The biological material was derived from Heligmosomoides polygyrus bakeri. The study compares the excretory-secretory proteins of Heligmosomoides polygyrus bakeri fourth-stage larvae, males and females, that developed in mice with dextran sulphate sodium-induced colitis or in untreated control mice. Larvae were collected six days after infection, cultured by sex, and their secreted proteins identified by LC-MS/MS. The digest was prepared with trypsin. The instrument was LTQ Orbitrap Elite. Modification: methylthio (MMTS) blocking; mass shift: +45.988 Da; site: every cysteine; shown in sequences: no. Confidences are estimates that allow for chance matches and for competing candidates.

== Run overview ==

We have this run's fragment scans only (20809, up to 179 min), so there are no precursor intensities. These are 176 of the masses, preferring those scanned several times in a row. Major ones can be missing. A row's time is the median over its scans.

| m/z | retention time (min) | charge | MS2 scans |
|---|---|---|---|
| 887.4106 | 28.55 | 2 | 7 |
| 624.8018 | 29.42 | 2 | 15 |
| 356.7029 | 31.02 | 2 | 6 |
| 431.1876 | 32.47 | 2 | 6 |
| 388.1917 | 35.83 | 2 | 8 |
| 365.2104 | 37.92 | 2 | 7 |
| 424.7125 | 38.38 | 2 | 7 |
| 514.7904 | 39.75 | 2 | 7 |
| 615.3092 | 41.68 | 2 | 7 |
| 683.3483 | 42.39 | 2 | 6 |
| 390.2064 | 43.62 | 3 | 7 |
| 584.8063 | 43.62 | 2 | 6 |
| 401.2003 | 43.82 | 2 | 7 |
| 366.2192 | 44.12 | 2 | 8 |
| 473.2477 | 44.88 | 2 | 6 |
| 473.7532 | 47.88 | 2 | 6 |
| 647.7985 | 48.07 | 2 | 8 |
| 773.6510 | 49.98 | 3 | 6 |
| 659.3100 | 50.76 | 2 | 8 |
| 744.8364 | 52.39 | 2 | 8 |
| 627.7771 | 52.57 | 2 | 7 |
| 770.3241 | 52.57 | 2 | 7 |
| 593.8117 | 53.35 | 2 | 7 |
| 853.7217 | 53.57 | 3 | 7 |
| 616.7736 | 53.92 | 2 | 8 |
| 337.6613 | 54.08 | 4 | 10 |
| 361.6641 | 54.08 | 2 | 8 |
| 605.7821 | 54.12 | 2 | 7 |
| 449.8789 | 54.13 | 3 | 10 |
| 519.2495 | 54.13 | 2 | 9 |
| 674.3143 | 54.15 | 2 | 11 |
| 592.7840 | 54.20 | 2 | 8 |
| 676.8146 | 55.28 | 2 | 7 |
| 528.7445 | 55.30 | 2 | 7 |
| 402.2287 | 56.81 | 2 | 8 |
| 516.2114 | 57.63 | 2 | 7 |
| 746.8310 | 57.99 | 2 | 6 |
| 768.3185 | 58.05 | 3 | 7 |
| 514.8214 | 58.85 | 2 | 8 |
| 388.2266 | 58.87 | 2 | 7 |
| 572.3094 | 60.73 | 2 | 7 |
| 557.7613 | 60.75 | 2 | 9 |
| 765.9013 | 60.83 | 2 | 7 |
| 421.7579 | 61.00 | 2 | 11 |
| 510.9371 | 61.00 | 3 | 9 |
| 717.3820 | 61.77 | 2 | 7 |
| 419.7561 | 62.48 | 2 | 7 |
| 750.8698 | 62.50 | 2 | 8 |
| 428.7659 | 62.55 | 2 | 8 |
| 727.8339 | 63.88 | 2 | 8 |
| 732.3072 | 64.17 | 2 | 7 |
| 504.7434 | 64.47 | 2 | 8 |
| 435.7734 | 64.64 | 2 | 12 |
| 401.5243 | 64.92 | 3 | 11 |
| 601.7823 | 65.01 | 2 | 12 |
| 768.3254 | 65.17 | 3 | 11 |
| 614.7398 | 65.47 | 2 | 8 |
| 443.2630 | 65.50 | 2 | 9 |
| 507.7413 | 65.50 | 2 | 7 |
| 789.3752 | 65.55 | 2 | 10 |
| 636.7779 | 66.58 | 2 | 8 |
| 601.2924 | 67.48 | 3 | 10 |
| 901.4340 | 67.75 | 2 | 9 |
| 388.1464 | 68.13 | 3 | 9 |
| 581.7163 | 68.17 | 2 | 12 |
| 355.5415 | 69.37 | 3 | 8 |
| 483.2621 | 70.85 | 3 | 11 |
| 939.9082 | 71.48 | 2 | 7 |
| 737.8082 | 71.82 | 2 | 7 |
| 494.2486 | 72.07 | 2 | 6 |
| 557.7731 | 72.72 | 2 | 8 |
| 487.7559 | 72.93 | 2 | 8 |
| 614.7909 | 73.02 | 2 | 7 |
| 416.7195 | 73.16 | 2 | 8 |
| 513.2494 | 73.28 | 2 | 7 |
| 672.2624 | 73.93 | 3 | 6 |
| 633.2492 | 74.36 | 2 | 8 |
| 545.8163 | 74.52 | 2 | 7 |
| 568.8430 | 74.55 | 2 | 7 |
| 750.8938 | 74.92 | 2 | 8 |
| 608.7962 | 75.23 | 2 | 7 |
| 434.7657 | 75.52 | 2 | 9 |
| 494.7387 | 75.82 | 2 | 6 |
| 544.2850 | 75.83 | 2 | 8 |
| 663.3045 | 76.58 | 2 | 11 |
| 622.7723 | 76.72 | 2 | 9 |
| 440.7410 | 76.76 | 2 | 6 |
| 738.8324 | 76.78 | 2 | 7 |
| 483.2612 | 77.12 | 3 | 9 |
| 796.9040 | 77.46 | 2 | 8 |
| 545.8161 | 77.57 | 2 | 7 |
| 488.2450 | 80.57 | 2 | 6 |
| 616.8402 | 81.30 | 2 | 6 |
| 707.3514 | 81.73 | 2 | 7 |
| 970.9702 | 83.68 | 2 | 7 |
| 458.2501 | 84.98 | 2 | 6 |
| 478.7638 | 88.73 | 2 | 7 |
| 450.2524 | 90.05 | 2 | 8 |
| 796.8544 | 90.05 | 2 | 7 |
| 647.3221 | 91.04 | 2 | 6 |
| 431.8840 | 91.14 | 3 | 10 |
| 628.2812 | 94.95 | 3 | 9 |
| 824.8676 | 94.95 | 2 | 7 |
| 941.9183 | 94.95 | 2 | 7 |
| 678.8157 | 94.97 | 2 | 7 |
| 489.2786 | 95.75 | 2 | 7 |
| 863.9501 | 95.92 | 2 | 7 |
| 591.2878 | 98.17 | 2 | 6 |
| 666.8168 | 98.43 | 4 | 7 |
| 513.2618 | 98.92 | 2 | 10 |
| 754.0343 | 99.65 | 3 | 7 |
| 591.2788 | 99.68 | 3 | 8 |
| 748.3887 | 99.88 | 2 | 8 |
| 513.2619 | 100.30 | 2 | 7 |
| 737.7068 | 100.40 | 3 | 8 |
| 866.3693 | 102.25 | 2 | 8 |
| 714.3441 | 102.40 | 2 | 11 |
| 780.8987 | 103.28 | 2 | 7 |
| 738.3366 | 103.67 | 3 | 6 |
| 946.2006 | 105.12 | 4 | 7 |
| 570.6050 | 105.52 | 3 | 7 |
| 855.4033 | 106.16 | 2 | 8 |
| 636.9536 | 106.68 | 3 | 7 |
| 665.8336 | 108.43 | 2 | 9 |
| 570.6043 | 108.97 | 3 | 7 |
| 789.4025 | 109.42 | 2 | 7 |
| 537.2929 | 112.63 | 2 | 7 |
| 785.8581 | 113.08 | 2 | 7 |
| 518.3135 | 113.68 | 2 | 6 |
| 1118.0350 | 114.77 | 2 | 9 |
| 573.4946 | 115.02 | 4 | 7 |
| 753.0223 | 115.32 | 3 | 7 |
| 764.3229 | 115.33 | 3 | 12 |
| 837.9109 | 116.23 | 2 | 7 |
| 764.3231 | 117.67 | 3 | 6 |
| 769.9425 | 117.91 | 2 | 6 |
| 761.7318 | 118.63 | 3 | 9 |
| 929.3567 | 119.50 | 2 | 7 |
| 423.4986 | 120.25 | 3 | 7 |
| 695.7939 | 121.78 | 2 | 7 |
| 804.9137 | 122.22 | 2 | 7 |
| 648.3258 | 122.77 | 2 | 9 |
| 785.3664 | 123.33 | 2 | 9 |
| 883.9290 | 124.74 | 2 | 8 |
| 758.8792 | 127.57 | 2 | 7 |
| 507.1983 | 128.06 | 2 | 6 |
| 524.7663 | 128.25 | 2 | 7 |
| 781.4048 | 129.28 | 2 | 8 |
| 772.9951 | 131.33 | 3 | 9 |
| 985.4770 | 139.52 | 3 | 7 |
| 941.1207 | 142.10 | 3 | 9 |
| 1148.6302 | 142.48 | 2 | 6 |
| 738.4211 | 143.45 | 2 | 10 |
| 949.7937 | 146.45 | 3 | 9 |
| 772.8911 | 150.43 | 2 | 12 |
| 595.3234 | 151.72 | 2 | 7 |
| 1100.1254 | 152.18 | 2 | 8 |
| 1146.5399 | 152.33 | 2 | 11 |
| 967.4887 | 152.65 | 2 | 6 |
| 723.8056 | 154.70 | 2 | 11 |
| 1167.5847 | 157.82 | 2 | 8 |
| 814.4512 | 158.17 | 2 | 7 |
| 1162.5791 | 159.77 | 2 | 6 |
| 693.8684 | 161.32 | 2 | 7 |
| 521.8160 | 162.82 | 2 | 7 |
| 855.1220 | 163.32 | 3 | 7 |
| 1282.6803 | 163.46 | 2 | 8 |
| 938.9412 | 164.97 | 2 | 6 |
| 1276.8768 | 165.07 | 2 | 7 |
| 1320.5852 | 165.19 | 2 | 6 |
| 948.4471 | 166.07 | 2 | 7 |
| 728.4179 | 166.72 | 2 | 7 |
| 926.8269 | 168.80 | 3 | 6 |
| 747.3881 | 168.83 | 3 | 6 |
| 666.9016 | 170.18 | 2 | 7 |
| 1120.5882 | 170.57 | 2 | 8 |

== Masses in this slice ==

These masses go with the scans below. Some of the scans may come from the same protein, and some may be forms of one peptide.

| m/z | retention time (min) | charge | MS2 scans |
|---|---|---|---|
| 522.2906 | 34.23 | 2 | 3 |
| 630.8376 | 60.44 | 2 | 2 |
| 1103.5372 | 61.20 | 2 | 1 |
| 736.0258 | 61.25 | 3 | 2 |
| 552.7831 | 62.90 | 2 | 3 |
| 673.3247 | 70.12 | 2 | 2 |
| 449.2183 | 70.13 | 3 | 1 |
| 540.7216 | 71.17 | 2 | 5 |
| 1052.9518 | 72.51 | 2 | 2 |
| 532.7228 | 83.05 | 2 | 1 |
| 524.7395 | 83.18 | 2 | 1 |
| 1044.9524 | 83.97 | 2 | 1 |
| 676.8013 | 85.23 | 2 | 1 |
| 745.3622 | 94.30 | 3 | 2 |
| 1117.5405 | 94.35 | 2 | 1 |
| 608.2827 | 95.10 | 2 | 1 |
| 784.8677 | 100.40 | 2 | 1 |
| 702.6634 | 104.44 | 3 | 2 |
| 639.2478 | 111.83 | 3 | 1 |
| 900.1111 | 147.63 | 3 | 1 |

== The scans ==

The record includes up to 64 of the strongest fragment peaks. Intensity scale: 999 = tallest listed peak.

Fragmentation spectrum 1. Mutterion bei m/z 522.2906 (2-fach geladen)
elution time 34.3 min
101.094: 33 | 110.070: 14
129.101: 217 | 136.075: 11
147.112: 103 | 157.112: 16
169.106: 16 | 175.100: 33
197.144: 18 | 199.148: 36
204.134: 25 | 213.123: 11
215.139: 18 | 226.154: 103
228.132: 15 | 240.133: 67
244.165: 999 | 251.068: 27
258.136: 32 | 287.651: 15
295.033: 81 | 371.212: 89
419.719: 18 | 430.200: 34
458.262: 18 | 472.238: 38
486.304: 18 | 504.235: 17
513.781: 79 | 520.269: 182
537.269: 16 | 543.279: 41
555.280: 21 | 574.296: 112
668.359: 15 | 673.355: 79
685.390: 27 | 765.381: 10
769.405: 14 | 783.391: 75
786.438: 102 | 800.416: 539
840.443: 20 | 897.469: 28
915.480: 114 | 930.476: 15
Ranking:
* KEISNIDPK: secure
Fragment annotation: y1 at 147.112 | y2 at 244.165 | y6 at 673.355 | y7 at 786.438 | y8 at 915.480 | b4 at 458.262 | b6 at 685.390 | b7 at 800.416 | b8 at 897.469 | y1-H2O at 129.101 | y2-H2O at 226.154 | y4-NH3^2+ at 228.132 | y7-NH3 at 769.405 | b2-H2O at 240.133 | b5-NH3 at 555.280 | b6-NH3 at 668.359 | b7-NH3 at 783.391 | p-NH3^2+ at 513.781

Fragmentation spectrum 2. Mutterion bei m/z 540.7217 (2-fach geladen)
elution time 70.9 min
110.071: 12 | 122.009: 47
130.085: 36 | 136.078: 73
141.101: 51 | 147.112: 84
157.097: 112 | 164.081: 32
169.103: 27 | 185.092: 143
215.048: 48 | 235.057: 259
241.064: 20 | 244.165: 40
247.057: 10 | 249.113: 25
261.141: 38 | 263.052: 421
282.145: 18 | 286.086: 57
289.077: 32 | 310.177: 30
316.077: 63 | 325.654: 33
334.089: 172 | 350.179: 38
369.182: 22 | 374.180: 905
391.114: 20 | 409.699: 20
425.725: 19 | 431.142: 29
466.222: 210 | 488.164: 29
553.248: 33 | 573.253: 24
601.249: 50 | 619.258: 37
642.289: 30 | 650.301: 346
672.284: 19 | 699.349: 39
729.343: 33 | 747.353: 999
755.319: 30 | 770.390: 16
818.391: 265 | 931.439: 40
Ranking:
* CP(ox)APPSGCIK: probable
Fragment annotation: y1 at 147.112 | y5 at 553.248 | y6 at 650.301 | y6^2+ at 325.654 | y7 at 747.353 | y7^2+ at 374.180 | y8 at 818.391 | y8^2+ at 409.699 | y9 at 931.439 | b2 at 263.052 | b3 at 334.089 | b4 at 431.142 | y1-NH3 at 130.085 | y7-H2O at 729.343 | b3-H2O at 316.077 | a1 at 122.009 | a2 at 235.057 | internal-P(ox)A-CO at 157.097 | internal-P(ox)A at 185.092 | internal-P(ox)AP at 282.145 | internal-PSGC at 391.114 | internal-PPSGC at 488.164 | internal-PPSGCI at 601.249

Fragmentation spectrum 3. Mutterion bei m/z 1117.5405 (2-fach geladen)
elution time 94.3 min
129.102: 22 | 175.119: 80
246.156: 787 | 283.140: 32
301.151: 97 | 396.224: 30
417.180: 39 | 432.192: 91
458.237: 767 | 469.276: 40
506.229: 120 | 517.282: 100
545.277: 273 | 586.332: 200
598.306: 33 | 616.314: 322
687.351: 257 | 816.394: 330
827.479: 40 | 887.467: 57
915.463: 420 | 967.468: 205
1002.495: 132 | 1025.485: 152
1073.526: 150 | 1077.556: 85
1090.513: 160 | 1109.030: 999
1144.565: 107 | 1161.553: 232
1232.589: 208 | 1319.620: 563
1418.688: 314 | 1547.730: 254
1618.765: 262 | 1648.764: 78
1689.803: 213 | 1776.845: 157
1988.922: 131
Ranking:
* KGDMLAAEVSAANCQLKPDAR: secure
Fragment annotation: y1 at 175.119 | y2 at 246.156 | y4 at 458.237 | y5 at 586.332 | y7 at 827.479 | y9 at 1090.513 | y10 at 1161.553 | y11 at 1232.589 | y12 at 1319.620 | y13 at 1418.688 | y14 at 1547.730 | y15 at 1618.765 | y16 at 1689.803 | y18^2+ at 967.468 | b3 at 301.151 | b4 at 432.192 | b5 at 545.277 | b6 at 616.314 | b7 at 687.351 | b8 at 816.394 | b9 at 915.463 | b10 at 1002.495 | b11 at 1073.526 | b12 at 1144.565 | b16 at 1648.764 | b17 at 1776.845 | b19 at 1988.922 | b3-H2O at 283.140 | b6-H2O at 598.306 | a5 at 517.282 | a9 at 887.467 | p-NH3^2+ at 1109.030 | internal-GDML at 417.180

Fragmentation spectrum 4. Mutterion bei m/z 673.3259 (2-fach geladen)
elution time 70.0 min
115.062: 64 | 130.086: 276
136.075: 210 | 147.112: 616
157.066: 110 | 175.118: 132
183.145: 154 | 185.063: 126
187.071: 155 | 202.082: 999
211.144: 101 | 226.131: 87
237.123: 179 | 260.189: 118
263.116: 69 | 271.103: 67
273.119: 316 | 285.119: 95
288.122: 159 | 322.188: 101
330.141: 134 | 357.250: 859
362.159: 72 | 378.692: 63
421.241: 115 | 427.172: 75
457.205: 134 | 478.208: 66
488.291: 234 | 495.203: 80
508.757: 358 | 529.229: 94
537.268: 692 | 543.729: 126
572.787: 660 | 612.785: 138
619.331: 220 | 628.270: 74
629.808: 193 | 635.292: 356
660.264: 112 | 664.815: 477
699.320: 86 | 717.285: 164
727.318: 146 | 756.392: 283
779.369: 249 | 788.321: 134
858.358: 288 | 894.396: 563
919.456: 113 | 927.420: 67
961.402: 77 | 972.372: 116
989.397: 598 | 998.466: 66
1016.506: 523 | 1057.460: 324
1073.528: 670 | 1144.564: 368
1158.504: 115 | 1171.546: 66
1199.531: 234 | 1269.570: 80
Ranking:
* SNAGPYHMMPIK: secure
Fragment annotation: y1 at 147.112 | y3 at 357.250 | y4 at 488.291 | y5 at 619.331 | y6 at 756.392 | y7 at 919.456 | y8 at 1016.506 | y8^2+ at 508.757 | y9 at 1073.528 | y9^2+ at 537.268 | y10 at 1144.564 | y10^2+ at 572.787 | y11^2+ at 629.808 | b2 at 202.082 | b3 at 273.119 | b4 at 330.141 | b7 at 727.318 | b8 at 858.358 | b9 at 989.397 | b9^2+ at 495.203 | b10^2+ at 543.729 | b11 at 1199.531 | y1-NH3 at 130.086 | b9-NH3 at 972.372 | a7 at 699.320 | a9 at 961.402 | a11 at 1171.546 | p-NH3^2+ at 664.815 | internal-PI at 211.144 | internal-PYHMM at 660.264 | immonium Y at 136.075

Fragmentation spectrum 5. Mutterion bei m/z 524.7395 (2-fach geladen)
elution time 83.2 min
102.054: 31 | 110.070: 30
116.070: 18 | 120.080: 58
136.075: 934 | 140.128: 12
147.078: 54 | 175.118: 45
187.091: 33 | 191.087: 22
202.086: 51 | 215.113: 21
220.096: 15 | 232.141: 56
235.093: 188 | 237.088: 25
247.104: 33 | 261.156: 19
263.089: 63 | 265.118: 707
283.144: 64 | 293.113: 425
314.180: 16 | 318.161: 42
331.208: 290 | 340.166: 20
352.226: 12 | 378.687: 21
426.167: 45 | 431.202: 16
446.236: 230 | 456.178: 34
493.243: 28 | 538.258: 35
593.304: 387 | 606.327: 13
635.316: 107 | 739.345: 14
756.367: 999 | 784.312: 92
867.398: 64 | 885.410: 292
Ranking:
* YEYFDVGR: secure
Fragment annotation: y1 at 175.118 | y2 at 232.141 | y3 at 331.208 | y4 at 446.236 | y5 at 593.304 | y6 at 756.367 | y6^2+ at 378.687 | y7 at 885.410 | b2 at 293.113 | b3 at 456.178 | y2-NH3 at 215.113 | y3-NH3 at 314.180 | y6-NH3 at 739.345 | y7-H2O at 867.398 | a2 at 265.118 | internal-YFD at 426.167 | immonium E at 102.054 | immonium F at 120.080 | immonium Y at 136.075

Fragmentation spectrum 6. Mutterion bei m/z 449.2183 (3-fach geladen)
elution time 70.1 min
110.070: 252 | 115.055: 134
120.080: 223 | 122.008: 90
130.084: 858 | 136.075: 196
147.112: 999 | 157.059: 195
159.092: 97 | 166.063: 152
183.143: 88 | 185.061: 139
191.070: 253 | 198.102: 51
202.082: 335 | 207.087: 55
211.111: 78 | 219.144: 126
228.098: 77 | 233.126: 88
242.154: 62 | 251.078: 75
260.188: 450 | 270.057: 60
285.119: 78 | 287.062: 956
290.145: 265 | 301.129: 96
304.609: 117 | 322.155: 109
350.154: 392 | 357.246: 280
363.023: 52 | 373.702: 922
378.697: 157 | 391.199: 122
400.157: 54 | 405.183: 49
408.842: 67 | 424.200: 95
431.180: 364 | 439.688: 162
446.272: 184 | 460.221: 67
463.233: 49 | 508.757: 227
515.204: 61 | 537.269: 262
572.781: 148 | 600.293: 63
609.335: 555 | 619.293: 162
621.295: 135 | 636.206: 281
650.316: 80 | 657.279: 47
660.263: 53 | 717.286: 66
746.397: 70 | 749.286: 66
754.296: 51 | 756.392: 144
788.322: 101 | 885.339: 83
Same neutral mass as scan 4, in a different charge state and at about the same time. Shared peaks include scan 4's b2, y1, y3, y6, y8^2+, y9^2+ and y10^2+.
Ranking:
* SNAGPYHMMPIK: secure
Fragment annotation: y1 at 147.112 | y3 at 357.246 | y6 at 756.392 | y6^2+ at 378.697 | y7^2+ at 460.221 | y8^2+ at 508.757 | y9^2+ at 537.269 | y10^2+ at 572.781 | b2 at 202.082 | y11-NH3^2+ at 621.295 | internal-PYHMM at 660.263 | immonium H at 110.070 | immonium Y at 136.075

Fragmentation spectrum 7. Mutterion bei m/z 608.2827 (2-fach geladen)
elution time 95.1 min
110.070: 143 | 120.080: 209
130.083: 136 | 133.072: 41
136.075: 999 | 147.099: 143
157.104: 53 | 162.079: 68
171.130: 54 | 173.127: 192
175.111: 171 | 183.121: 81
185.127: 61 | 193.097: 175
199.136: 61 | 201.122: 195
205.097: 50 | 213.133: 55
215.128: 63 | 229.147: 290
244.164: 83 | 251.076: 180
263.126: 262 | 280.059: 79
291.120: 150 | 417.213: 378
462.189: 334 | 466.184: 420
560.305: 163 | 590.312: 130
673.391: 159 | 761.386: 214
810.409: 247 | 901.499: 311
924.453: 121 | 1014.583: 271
Ranking: no confident match

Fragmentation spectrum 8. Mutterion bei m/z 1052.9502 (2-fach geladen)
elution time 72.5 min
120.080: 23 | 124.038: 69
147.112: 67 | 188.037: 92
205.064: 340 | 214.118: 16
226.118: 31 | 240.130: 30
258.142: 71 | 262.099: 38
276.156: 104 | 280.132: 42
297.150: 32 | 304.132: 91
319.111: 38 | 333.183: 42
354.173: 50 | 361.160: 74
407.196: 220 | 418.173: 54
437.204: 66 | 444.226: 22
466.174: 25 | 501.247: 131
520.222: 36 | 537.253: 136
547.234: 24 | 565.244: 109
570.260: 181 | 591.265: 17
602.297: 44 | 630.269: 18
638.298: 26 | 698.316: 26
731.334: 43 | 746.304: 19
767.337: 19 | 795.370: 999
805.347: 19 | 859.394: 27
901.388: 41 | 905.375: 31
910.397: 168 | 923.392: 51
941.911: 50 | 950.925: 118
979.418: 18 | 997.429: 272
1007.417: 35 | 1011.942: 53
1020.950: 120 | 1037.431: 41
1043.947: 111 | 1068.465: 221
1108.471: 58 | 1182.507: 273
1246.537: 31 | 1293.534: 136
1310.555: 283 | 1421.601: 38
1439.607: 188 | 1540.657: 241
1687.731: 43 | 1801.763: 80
Ranking:
* GM(ox)VGGFTEQNASDPQYMEK: secure
Fragment annotation: y1 at 147.112 | y2 at 276.156 | y3 at 407.196 | y4 at 570.260 | y5 at 698.316 | y6 at 795.370 | y7 at 910.397 | y8 at 997.429 | y9 at 1068.465 | y10 at 1182.507 | y12 at 1439.607 | y13 at 1540.657 | y14 at 1687.731 | y16 at 1801.763 | y16^2+ at 901.388 | y17^2+ at 950.925 | b2 at 205.064 | b3 at 304.132 | b5 at 418.173 | b6 at 565.244 | b9 at 923.392 | b10 at 1037.431 | b11 at 1108.471 | y2-H2O at 258.142 | y8-H2O at 979.418 | y11-NH3 at 1293.534 | y12-H2O at 1421.601 | y17-H2O^2+ at 941.911 | b6-CH4SO at 501.247 | b6-H2O at 547.234 | b7-CH4SO at 602.297 | b8-CH4SO at 731.334 | b9-CH4SO at 859.394 | b9-H2O at 905.375 | b13-CH4SO at 1246.537 | p-CH4SO^2+ at 1020.950 | p-H2O^2+ at 1043.947 | internal-VGG at 214.118 | internal-PQ at 226.118 | internal-PQYM at 520.222 | immonium F at 120.080

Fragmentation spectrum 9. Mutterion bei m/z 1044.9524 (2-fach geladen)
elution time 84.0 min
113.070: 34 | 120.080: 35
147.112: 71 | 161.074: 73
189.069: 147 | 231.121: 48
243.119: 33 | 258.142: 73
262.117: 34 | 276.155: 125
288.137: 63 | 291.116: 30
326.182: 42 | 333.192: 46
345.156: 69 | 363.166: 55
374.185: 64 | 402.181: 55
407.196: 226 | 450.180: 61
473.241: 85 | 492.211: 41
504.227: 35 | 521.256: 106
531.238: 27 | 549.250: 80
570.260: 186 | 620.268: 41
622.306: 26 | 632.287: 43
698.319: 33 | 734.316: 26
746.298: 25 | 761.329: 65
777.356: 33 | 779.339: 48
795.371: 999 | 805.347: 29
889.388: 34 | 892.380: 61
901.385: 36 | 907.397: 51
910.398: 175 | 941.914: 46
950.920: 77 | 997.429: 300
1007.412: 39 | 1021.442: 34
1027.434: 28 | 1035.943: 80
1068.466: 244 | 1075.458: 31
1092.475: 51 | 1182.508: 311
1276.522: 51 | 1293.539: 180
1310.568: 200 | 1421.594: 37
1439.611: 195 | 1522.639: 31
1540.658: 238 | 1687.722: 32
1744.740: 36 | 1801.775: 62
Against scan 8, the neutral mass is about 16.00 Da lighter. Recurring here: scan 8's y9, y10, y12, y13, y14, y16, y16^2+ and y17^2+. Moved by the same mass: scan 8's b2 to 189.069, b3 to 288.137, b5 to 402.181, b6 to 549.250, b9 to 907.397.
Ranking:
* GMVGGFTEQNASDPQYMEK: secure
Fragment annotation: y1 at 147.112 | y2 at 276.155 | y3 at 407.196 | y4 at 570.260 | y5 at 698.319 | y6 at 795.371 | y7 at 910.398 | y8 at 997.429 | y9 at 1068.466 | y10 at 1182.508 | y11 at 1310.568 | y12 at 1439.611 | y13 at 1540.658 | y14 at 1687.722 | y15 at 1744.740 | y16 at 1801.775 | y16^2+ at 901.385 | y17^2+ at 950.920 | b2 at 189.069 | b3 at 288.137 | b4 at 345.156 | b5 at 402.181 | b6 at 549.250 | b8 at 779.339 | b9 at 907.397 | b10 at 1021.442 | b11 at 1092.475 | y2-H2O at 258.142 | y6-H2O at 777.356 | y7-H2O at 892.380 | y11-NH3 at 1293.539 | y12-H2O at 1421.594 | y13-H2O at 1522.639 | y17-H2O^2+ at 941.914 | b6-H2O at 531.238 | b7-H2O at 632.287 | b8-H2O at 761.329 | b9-H2O at 889.388 | b11-NH3 at 1075.458 | b13-H2O at 1276.522 | a2 at 161.074 | a5 at 374.185 | a6 at 521.256 | p-H2O^2+ at 1035.943 | internal-GGF at 262.117 | internal-GGFT at 363.166 | immonium F at 120.080

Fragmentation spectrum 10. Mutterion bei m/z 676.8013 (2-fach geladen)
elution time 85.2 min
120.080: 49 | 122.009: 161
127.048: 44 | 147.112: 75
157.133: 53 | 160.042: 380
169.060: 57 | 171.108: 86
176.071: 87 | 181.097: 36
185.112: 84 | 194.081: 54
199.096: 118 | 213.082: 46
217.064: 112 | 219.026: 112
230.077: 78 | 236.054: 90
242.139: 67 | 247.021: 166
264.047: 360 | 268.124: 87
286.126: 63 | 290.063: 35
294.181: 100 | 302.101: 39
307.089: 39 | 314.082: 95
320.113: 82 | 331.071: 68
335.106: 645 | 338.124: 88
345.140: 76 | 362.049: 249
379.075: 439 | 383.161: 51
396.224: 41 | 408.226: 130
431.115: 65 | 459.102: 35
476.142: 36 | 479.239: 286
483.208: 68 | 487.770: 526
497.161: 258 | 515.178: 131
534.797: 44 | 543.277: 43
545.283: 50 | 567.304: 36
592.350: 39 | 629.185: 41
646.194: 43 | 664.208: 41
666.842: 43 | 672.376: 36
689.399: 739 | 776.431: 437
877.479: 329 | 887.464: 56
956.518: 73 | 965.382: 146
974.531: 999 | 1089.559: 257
Ranking:
* CNDPTSPIANFK: secure
Fragment annotation: y1 at 147.112 | y2 at 294.181 | y3 at 408.226 | y5 at 592.350 | y6 at 689.399 | y7 at 776.431 | y8 at 877.479 | y9 at 974.531 | y9^2+ at 487.770 | y10 at 1089.559 | y10^2+ at 545.283 | b2 at 264.047 | b3 at 379.075 | b6 at 664.208 | y6-NH3 at 672.376 | y9-H2O at 956.518 | b2-NH3 at 247.021 | b3-NH3 at 362.049 | b4-NH3 at 459.102 | b6-H2O at 646.194 | a1 at 122.009 | a2 at 236.054 | internal-ND at 230.077 | internal-PIAN at 396.224 | immonium F at 120.080

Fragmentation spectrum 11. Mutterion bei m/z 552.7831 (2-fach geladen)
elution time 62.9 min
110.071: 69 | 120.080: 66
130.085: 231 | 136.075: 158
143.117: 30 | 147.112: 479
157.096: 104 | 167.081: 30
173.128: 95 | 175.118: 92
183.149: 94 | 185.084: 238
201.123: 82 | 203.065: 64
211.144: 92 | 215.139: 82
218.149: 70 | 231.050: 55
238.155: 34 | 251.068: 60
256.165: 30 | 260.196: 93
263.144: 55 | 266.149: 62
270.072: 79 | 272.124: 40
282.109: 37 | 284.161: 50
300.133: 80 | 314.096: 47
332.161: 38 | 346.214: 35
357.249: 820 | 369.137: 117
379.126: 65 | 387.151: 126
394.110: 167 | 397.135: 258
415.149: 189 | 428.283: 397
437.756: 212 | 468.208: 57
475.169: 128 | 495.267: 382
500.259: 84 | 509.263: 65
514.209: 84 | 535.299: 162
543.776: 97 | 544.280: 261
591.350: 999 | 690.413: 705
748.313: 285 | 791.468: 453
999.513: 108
Ranking:
* DDT(-h2o)TVYAPIK: favoured
* DD(-h2o)TTVYAPIK: outside chance
* D(-h2o)DTTVYAPIK: outside chance
Fragment annotation for the leading candidate: y1 at 147.112 | y2 at 260.196 | y3 at 357.249 | y4 at 428.283 | y5 at 591.350 | y6 at 690.413 | y7 at 791.468 | y8^2+ at 437.756 | y9^2+ at 495.267 | b3 at 314.096 | b4 at 415.149 | b5 at 514.209 | b7 at 748.313 | y1-NH3 at 130.085 | b4-H2O at 397.135 | a2 at 203.065 | a4 at 387.151 | p-H2O^2+ at 543.776 | internal-TV-CO at 173.128 | internal-PI-CO at 183.149 | internal-TV at 201.123 | internal-PI at 211.144 | internal-T(-h2o)TV-H2O at 266.149 | internal-T(-h2o)TV at 284.161 | internal-YAP at 332.161 | immonium Y at 136.075

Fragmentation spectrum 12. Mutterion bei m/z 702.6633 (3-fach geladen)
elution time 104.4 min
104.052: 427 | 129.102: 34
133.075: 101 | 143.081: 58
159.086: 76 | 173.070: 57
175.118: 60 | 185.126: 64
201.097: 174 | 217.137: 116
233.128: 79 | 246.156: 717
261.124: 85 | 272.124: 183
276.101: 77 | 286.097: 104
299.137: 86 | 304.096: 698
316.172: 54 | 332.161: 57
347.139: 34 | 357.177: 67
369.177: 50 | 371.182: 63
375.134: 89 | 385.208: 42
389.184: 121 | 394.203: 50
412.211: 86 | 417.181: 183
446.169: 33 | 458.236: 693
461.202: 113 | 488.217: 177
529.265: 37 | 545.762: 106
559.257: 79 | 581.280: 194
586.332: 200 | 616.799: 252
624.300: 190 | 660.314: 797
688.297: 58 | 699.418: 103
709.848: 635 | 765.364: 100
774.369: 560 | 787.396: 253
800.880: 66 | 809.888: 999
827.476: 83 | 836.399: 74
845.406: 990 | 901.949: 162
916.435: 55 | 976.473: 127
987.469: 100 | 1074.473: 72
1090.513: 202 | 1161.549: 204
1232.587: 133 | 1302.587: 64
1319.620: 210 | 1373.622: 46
Compared with scan 3, this peptide measures about 128.10 Da lighter. Recurring here: that scan's y2, y4, y5, y7, y9, y10, y11 and y12. Shifted by that mass: scan 3's b4 to 304.096 (b3 here), b5 to 417.181 (b4 here), b6 to 488.217 (b5 here), b7 to 559.257 (b6 here), b8 to 688.297 (b7 here).
Ranking:
* GDMLAAEVSAANCQLKPDAR: secure
Fragment annotation: y1 at 175.118 | y2 at 246.156 | y4 at 458.236 | y5 at 586.332 | y6 at 699.418 | y7 at 827.476 | y8 at 976.473 | y9 at 1090.513 | y9^2+ at 545.762 | y10 at 1161.549 | y10^2+ at 581.280 | y11 at 1232.587 | y11^2+ at 616.799 | y12 at 1319.620 | y12^2+ at 660.314 | y13^2+ at 709.848 | y14^2+ at 774.369 | y15^2+ at 809.888 | y16^2+ at 845.406 | y17^2+ at 901.949 | b3 at 304.096 | b4 at 417.181 | b5 at 488.217 | b6 at 559.257 | b7 at 688.297 | y12-NH3 at 1302.587 | y14-H2O^2+ at 765.364 | y15-H2O^2+ at 800.880 | y16-H2O^2+ at 836.399 | a3 at 276.101 | a4 at 389.184 | internal-AA at 143.081 | internal-AAE at 272.124 | internal-MLA at 316.172 | internal-LAAE at 385.208 | immonium M at 104.052

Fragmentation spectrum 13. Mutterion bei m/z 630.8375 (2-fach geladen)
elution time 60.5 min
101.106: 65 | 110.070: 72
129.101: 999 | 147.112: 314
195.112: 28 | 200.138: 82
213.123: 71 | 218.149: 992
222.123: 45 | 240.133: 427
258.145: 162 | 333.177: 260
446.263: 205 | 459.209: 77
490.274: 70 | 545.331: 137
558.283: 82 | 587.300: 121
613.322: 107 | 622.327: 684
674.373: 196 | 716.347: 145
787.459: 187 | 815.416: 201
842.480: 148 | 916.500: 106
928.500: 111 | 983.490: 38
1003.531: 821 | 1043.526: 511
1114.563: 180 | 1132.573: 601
Ranking:
* KEETLVLDGEK: favoured
* KEETLVDLGEK: outside chance
Fragment annotation for the leading candidate: y1 at 147.112 | y3 at 333.177 | y9 at 1003.531 | y10 at 1132.573 | b2 at 258.145 | b8 at 928.500 | b10 at 1114.563 | y1-H2O at 129.101 | y10-NH3^2+ at 558.283 | b2-H2O at 240.133 | a1 at 101.106 | p-NH3^2+ at 622.327

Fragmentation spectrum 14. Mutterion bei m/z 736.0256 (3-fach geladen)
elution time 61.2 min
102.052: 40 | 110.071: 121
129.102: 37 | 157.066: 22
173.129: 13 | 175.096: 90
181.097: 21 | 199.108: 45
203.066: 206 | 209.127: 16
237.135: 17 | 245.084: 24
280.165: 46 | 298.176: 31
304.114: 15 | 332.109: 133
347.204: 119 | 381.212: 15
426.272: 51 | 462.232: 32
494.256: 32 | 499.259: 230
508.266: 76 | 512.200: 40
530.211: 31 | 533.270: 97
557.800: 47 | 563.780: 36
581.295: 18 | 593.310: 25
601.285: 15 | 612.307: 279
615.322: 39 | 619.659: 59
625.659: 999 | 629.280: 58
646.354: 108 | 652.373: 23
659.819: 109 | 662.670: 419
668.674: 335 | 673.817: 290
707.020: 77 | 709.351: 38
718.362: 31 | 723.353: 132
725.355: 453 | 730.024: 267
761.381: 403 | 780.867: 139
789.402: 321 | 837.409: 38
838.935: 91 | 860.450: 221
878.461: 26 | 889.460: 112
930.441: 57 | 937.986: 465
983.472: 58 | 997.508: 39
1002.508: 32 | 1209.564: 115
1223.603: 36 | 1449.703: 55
Ranking:
* SDEPTVKPEPEHVDIADTAR: secure
Fragment annotation: y3 at 347.204 | y4 at 462.232 | y5 at 533.270 | y6 at 646.354 | y7 at 761.381 | y8 at 860.450 | y9 at 997.508 | y9^2+ at 499.259 | y10^2+ at 563.780 | y11 at 1223.603 | y11^2+ at 612.307 | y13 at 1449.703 | y13^2+ at 725.355 | y14^2+ at 789.402 | y15^2+ at 838.935 | y16^2+ at 889.460 | y17^2+ at 937.986 | y17^3+ at 625.659 | y18^2+ at 1002.508 | y18^3+ at 668.674 | y19^3+ at 707.020 | b2 at 203.066 | b3 at 332.109 | b5 at 530.211 | b6 at 629.280 | b9 at 983.472 | b11 at 1209.564 | b12^2+ at 673.817 | b13^2+ at 723.353 | b14^2+ at 780.867 | b15^2+ at 837.409 | b17^2+ at 930.441 | b5-H2O at 512.200 | a3 at 304.114 | a6 at 601.285 | p-H2O^3+ at 730.024 | internal-PT-H2O at 181.097 | internal-PT at 199.108 | internal-HV at 237.135 | internal-PTV-H2O at 280.165 | internal-PTV at 298.176 | internal-PTVK at 426.272 | internal-PTVKPE at 652.373 | immonium H at 110.071

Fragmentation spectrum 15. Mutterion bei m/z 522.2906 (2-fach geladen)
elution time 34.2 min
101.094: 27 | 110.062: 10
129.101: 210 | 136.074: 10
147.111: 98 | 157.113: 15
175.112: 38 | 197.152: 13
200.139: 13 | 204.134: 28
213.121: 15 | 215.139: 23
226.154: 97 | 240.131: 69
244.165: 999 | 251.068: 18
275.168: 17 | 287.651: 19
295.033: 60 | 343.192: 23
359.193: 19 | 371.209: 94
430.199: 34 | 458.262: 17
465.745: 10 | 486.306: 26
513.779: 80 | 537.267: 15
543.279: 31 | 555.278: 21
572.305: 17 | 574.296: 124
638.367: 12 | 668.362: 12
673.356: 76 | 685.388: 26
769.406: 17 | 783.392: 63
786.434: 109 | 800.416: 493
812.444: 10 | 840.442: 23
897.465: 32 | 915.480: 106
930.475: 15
The same precursor as scan 1 and at about the same time. Recurring here: scan 1's b6, b7, b8, y1, y2, y6, y7 and y8.
Ranking:
* KEISNIDPK: secure
Fragment annotation: y1 at 147.111 | y2 at 244.165 | y3 at 359.193 | y6 at 673.356 | y7 at 786.434 | y8 at 915.480 | b4 at 458.262 | b5 at 572.305 | b6 at 685.388 | b6^2+ at 343.192 | b7 at 800.416 | b8 at 897.465 | y1-H2O at 129.101 | y2-H2O at 226.154 | y7-NH3 at 769.406 | b2-H2O at 240.131 | b5-NH3 at 555.278 | b6-NH3 at 668.362 | b7-NH3 at 783.392 | p-NH3^2+ at 513.779

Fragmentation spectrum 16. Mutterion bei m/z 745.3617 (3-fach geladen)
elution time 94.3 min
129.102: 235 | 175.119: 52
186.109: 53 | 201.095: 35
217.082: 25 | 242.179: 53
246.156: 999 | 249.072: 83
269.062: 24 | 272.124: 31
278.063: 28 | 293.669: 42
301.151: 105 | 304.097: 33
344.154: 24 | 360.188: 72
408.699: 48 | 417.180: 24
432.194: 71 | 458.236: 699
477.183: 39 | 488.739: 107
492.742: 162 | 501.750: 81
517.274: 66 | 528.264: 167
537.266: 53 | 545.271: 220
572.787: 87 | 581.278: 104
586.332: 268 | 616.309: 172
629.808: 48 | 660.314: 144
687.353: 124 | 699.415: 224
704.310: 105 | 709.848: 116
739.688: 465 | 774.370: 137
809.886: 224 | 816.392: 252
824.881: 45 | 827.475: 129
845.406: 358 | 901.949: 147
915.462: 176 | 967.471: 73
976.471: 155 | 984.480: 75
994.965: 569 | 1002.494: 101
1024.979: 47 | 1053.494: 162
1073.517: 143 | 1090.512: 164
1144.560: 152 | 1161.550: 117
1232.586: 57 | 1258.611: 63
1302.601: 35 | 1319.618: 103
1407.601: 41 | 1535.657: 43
The same neutral mass as scan 3, at another charge and at about the same time. Recurring here: that scan's y4, y5, y7, y9, y10, y11, y12 and y18^2+.
Ranking:
* KGDMLAAEVSAANCQLKPDAR: secure
Fragment annotation: y1 at 175.119 | y2 at 246.156 | y4 at 458.236 | y5 at 586.332 | y5^2+ at 293.669 | y6 at 699.415 | y7 at 827.475 | y8 at 976.471 | y8^2+ at 488.739 | y9 at 1090.512 | y10 at 1161.550 | y10^2+ at 581.278 | y11 at 1232.586 | y12 at 1319.618 | y12^2+ at 660.314 | y13^2+ at 709.848 | y14^2+ at 774.370 | y15^2+ at 809.886 | y16^2+ at 845.406 | y17^2+ at 901.949 | y18^2+ at 967.471 | y19^2+ at 1024.979 | y20^2+ at 1053.494 | b3 at 301.151 | b4 at 432.194 | b5 at 545.271 | b6 at 616.309 | b7 at 687.353 | b8 at 816.392 | b8^2+ at 408.699 | b9 at 915.462 | b10 at 1002.494 | b10^2+ at 501.750 | b11^2+ at 537.266 | b12 at 1144.560 | b12^2+ at 572.787 | b13 at 1258.611 | b13^2+ at 629.808 | b14 at 1407.601 | b14^2+ at 704.310 | b15 at 1535.657 | b16^2+ at 824.881 | b19^2+ at 994.965 | y3-NH3 at 344.154 | y12-NH3 at 1302.601 | b10-H2O at 984.480 | b10-H2O^2+ at 492.742 | b11-H2O^2+ at 528.264 | p-NH3^3+ at 739.688 | internal-AAE at 272.124 | internal-CQ at 278.063 | internal-GDM at 304.097 | internal-GDML at 417.180

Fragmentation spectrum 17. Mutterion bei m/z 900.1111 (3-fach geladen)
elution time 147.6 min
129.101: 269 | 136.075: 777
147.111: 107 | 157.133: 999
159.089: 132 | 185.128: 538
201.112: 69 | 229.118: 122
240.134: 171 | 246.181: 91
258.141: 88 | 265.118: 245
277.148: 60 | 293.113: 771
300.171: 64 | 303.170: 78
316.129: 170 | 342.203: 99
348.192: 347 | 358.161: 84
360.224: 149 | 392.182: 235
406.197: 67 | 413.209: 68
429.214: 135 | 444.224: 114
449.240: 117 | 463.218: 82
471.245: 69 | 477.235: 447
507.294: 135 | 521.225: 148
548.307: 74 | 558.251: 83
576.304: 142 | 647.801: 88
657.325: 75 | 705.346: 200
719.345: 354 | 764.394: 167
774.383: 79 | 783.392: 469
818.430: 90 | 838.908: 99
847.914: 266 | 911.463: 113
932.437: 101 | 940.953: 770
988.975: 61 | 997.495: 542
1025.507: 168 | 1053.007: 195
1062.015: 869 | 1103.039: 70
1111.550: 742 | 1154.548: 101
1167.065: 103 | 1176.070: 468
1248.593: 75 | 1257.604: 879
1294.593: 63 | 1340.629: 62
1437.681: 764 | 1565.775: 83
Ranking:
* AIYEVELWEKPWENFEQFNVK: secure
Fragment annotation: y1 at 147.111 | y2 at 246.181 | y3 at 360.224 | y4 at 507.294 | y6 at 764.394 | y7 at 911.463 | y8 at 1025.507 | y9 at 1154.548 | y10 at 1340.629 | y11 at 1437.681 | y11^2+ at 719.345 | y12 at 1565.775 | y12^2+ at 783.392 | y13^2+ at 847.914 | y14^2+ at 940.953 | y15^2+ at 997.495 | y16^2+ at 1062.015 | y17^2+ at 1111.550 | y18^2+ at 1176.070 | y19^2+ at 1257.604 | b2 at 185.128 | b3 at 348.192 | b4 at 477.235 | b5 at 576.304 | b6 at 705.346 | b7 at 818.430 | y1-H2O at 129.101 | y12-H2O^2+ at 774.383 | y13-H2O^2+ at 838.908 | y14-NH3^2+ at 932.437 | y15-NH3^2+ at 988.975 | y16-H2O^2+ at 1053.007 | y17-NH3^2+ at 1103.039 | y18-H2O^2+ at 1167.065 | y19-H2O^2+ at 1248.593 | a2 at 157.133 | a4 at 449.240 | a5 at 548.307 | internal-EV at 229.118 | internal-YE-CO at 265.118 | internal-YE at 293.113 | internal-LW at 300.171 | internal-WE at 316.129 | internal-VEL at 342.203 | internal-EVE at 358.161 | internal-YEV at 392.182 | internal-IYE at 406.197 | internal-ELW at 429.214 | internal-WEK at 444.224 | internal-EVEL at 471.245 | internal-YEVE at 521.225 | immonium Y at 136.075

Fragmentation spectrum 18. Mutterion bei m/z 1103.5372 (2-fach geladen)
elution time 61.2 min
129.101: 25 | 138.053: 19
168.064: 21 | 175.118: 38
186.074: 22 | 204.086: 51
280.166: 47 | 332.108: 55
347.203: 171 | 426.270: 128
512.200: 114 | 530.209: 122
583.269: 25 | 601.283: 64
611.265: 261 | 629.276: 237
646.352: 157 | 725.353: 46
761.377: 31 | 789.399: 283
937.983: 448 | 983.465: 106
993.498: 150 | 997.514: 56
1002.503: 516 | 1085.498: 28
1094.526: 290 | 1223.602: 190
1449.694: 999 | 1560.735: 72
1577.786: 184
Same neutral mass as scan 14, at another charge and at about the same time. Shared peaks include scan 14's y6, y7, y11, y13, y13^2+, y14^2+, y17^2+ and y18^2+.
Ranking:
* SDEPTVKPEPEHVDIADTAR: secure
Fragment annotation: y1 at 175.118 | y3 at 347.203 | y6 at 646.352 | y7 at 761.377 | y11 at 1223.602 | y13 at 1449.694 | y13^2+ at 725.353 | y14 at 1577.786 | y14^2+ at 789.399 | y17^2+ at 937.983 | y18^2+ at 1002.503 | b3 at 332.108 | b5 at 530.209 | b6 at 629.276 | b9 at 983.465 | y18-H2O^2+ at 993.498 | b5-H2O at 512.200 | b6-H2O at 611.265 | a6 at 601.283 | p-H2O^2+ at 1094.526 | internal-PTVK at 426.270

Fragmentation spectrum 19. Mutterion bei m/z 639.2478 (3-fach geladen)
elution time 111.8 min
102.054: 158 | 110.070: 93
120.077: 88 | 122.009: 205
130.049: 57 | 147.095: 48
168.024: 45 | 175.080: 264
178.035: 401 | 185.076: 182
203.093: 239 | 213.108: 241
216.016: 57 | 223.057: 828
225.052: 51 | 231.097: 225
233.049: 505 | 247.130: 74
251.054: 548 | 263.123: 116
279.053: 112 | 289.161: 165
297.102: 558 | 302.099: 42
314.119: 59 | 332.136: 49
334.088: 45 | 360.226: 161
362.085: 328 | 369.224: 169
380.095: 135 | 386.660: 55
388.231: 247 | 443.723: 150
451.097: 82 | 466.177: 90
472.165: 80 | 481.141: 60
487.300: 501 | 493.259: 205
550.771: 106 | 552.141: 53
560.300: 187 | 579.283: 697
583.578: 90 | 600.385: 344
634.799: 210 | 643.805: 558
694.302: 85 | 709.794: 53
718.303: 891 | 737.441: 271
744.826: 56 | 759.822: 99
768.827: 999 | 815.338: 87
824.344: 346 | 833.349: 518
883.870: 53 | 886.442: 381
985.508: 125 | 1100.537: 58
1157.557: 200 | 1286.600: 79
Ranking:
* CTETCEGDVCHIVVNR: secure
Fragment annotation: y2 at 289.161 | y3 at 388.231 | y4 at 487.300 | y5 at 600.385 | y6 at 737.441 | y6^2+ at 369.224 | y7 at 886.442 | y7^2+ at 443.723 | y8 at 985.508 | y8^2+ at 493.259 | y9 at 1100.537 | y9^2+ at 550.771 | y10 at 1157.557 | y10^2+ at 579.283 | y11 at 1286.600 | y11^2+ at 643.805 | y12^2+ at 718.303 | y13^2+ at 768.827 | y14^2+ at 833.349 | y15^2+ at 883.870 | b2 at 251.054 | b3 at 380.095 | b4 at 481.141 | y11-H2O^2+ at 634.799 | y12-NH3^2+ at 709.794 | y13-H2O^2+ at 759.822 | y14-H2O^2+ at 824.344 | b3-H2O at 362.085 | a1 at 122.009 | a2 at 223.057 | internal-TE at 231.097 | internal-EGD at 302.099 | internal-CEGD at 451.097 | immonium E at 102.054 | immonium H at 110.070

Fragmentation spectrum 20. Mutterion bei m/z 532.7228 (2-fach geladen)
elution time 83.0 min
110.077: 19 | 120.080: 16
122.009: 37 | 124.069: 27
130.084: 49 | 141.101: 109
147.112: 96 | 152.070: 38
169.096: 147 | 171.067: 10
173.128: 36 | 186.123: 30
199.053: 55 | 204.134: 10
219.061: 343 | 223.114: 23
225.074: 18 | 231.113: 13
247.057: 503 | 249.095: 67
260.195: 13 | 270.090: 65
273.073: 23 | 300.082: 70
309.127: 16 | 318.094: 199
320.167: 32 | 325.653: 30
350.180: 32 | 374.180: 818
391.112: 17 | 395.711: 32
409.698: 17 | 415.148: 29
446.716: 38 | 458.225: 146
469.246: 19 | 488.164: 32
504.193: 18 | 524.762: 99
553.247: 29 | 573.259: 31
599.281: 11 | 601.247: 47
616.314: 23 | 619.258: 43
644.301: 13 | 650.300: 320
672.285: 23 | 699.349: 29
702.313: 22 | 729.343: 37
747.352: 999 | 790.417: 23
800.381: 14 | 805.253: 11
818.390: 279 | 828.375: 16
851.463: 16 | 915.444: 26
Compared with scan 2, this peptide measures about 16.00 Da lighter. The peaks in common include scan 2's y1, y5, y6, y6^2+, y7, y7^2+, y8 and y8^2+. Moved by the same mass: that scan's b2 to 247.057, b3 to 318.094, b4 to 415.148, y9 to 915.444.
Ranking:
* CPAPPSGCIK: secure
Fragment annotation: y1 at 147.112 | y2 at 260.195 | y5 at 553.247 | y6 at 650.300 | y6^2+ at 325.653 | y7 at 747.352 | y7^2+ at 374.180 | y8 at 818.390 | y8^2+ at 409.698 | y9 at 915.444 | y9^2+ at 458.225 | b2 at 247.057 | b3 at 318.094 | b4 at 415.148 | b8 at 805.253 | y1-NH3 at 130.084 | y7-H2O at 729.343 | y8-H2O at 800.381 | b3-H2O at 300.082 | a1 at 122.009 | a2 at 219.061 | internal-PA-CO at 141.101 | internal-PA at 169.096 | internal-PSGC at 391.112 | internal-PPSGC at 488.164 | internal-PSGCI at 504.193 | internal-PPSGCI at 601.247

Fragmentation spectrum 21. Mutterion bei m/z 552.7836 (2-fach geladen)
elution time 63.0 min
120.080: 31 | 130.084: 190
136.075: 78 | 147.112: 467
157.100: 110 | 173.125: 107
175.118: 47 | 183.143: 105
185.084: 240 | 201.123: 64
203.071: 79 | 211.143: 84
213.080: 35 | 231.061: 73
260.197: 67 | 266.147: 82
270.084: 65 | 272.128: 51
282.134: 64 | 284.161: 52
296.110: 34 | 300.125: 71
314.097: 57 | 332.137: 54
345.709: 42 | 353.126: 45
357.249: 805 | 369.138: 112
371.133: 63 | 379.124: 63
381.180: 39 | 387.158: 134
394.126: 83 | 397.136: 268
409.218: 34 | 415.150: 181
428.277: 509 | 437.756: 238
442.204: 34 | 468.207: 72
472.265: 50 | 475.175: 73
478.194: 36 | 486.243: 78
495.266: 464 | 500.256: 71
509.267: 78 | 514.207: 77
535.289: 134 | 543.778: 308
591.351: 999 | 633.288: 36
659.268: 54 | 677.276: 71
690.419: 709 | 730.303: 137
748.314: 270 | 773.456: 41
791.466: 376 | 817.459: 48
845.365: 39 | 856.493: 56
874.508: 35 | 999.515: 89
Ranking:
* DDT(-h2o)TVYAPIK: probable
* DDTT(-h2o)VYAPIK: outside chance
Fragment annotation for the leading candidate: y1 at 147.112 | y2 at 260.197 | y3 at 357.249 | y5 at 591.351 | y6 at 690.419 | y6^2+ at 345.709 | y7 at 791.466 | y8 at 874.508 | y8^2+ at 437.756 | y9^2+ at 495.266 | b2 at 231.061 | b3 at 314.097 | b4 at 415.150 | b5 at 514.207 | b6 at 677.276 | b7 at 748.314 | b8 at 845.365 | y1-NH3 at 130.084 | y7-H2O at 773.456 | y8-H2O at 856.493 | b4-H2O at 397.136 | b6-H2O at 659.268 | b7-H2O at 730.303 | p-H2O^2+ at 543.778 | internal-TV at 201.123 | internal-PI at 211.143 | internal-T(-h2o)TV at 284.161 | immonium Y at 136.075

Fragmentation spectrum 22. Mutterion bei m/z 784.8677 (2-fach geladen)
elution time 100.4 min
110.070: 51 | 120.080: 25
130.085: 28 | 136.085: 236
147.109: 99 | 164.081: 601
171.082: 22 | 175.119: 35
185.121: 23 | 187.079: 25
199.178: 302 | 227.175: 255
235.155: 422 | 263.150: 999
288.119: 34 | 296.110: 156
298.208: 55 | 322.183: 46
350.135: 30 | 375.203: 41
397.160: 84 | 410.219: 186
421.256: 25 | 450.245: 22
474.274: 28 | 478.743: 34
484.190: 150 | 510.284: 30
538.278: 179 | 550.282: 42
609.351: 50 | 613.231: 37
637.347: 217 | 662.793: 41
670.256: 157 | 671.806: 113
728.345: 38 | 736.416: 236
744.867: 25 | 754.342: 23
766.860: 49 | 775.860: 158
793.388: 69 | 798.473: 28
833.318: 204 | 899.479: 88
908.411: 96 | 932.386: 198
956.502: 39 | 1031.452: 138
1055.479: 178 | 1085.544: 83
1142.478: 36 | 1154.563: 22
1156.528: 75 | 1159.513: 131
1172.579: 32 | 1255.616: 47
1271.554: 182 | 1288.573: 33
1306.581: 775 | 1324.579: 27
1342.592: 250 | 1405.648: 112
Ranking:
* (+26)-HVFQVVYGESTCK: probable
Fragment annotation: y2 at 296.110 | y3 at 397.160 | y4 at 484.190 | y5 at 613.231 | y6 at 670.256 | y7 at 833.318 | y8 at 932.386 | y9 at 1031.452 | y10 at 1159.513 | y11 at 1306.581 | y12 at 1405.648 | b1 at 164.081 | b2 at 263.150 | b3 at 410.219 | b4 at 538.278 | b5 at 637.347 | b6 at 736.416 | b7 at 899.479 | b7^2+ at 450.245 | b8 at 956.502 | b9 at 1085.544 | b10 at 1172.579 | y1-NH3 at 130.085 | y10-NH3 at 1142.478 | y11-H2O at 1288.573 | b10-H2O at 1154.563 | b11-H2O at 1255.616 | a1 at 136.085 | a2 at 235.155 | a4 at 510.284 | a5 at 609.351 | p-H2O^2+ at 775.860 | internal-YGE at 350.135 | internal-VFQ at 375.203 | internal-VFQV at 474.274 | immonium H at 110.070 | immonium F at 120.080

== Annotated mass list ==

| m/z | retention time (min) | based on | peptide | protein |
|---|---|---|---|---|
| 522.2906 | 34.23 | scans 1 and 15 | KEISNIDPK | Transthyretin-like family protein (A0A183FUQ7) |
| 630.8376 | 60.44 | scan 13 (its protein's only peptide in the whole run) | KEETLVLDGEK (uncertain) | Ig-like domain-containing protein (A0A183G2T6), if the peptide is right (rests on one peptide) |
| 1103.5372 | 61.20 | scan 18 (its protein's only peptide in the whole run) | SDEPTVKPEPEHVDIADTAR | RIIa domain-containing protein (A0A183F6S0) (rests on one peptide) |
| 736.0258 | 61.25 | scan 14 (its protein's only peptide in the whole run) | SDEPTVKPEPEHVDIADTAR | RIIa domain-containing protein (A0A183F6S0) (rests on one peptide) |
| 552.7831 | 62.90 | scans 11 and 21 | DDT(-h2o)TVYAPIK (site uncertain) | Col_cuticle_N domain-containing protein (A0A183FQ99) |
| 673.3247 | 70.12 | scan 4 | SNAGPYHMMPIK | CPI |
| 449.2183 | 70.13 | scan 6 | SNAGPYHMMPIK | CPI |
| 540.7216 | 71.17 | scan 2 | CP(ox)APPSGCIK | Col_cuticle_N domain-containing protein (A0A183FQ99) |
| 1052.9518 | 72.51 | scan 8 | GM(ox)VGGFTEQNASDPQYMEK | CPI |
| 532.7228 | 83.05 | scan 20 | CPAPPSGCIK | Col_cuticle_N domain-containing protein (A0A183FQ99) |
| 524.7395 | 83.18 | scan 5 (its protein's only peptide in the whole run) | YEYFDVGR | Metalloprotease (A0A183FMM0) (rests on one peptide) |
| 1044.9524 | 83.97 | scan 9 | GMVGGFTEQNASDPQYMEK | CPI |
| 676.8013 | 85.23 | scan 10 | CNDPTSPIANFK | Activin_recp domain-containing protein (A0A3P7X186) |
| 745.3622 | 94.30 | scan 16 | KGDMLAAEVSAANCQLKPDAR | CPI |
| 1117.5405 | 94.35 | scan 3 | KGDMLAAEVSAANCQLKPDAR | CPI |
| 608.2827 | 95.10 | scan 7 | unknown | - |
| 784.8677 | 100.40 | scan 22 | (+26)-HVFQVVYGESTCK | CPI |
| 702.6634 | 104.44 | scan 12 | GDMLAAEVSAANCQLKPDAR | CPI |
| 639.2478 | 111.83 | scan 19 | CTETCEGDVCHIVVNR | Activin_recp domain-containing protein (A0A3P7X186) |
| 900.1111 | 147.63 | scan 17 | AIYEVELWEKPWENFEQFNVK | CPI |

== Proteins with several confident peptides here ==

- Scans 2, 11, 20 and 21: 2 peptides of Col_cuticle_N domain-containing protein (HPBE_LOCUS9890, A0A183FQ99). These scans cover residues 143-162 of its 310 residues.
- Scans 3, 4, 6, 8, 9, 12, 16, 17 and 22: 6 peptides of Cysteine protease inhibitor (CPI, L0HAX6). These scans cover residues 21-39, 52-63, 77-110 and 112-132 of its 143 residues.
- Scans 10 and 19: 2 peptides of Activin_recp domain-containing protein (HPBE_LOCUS6033, A0A3P7X186). These scans cover residues 35-50 and 93-104 of its 243 residues.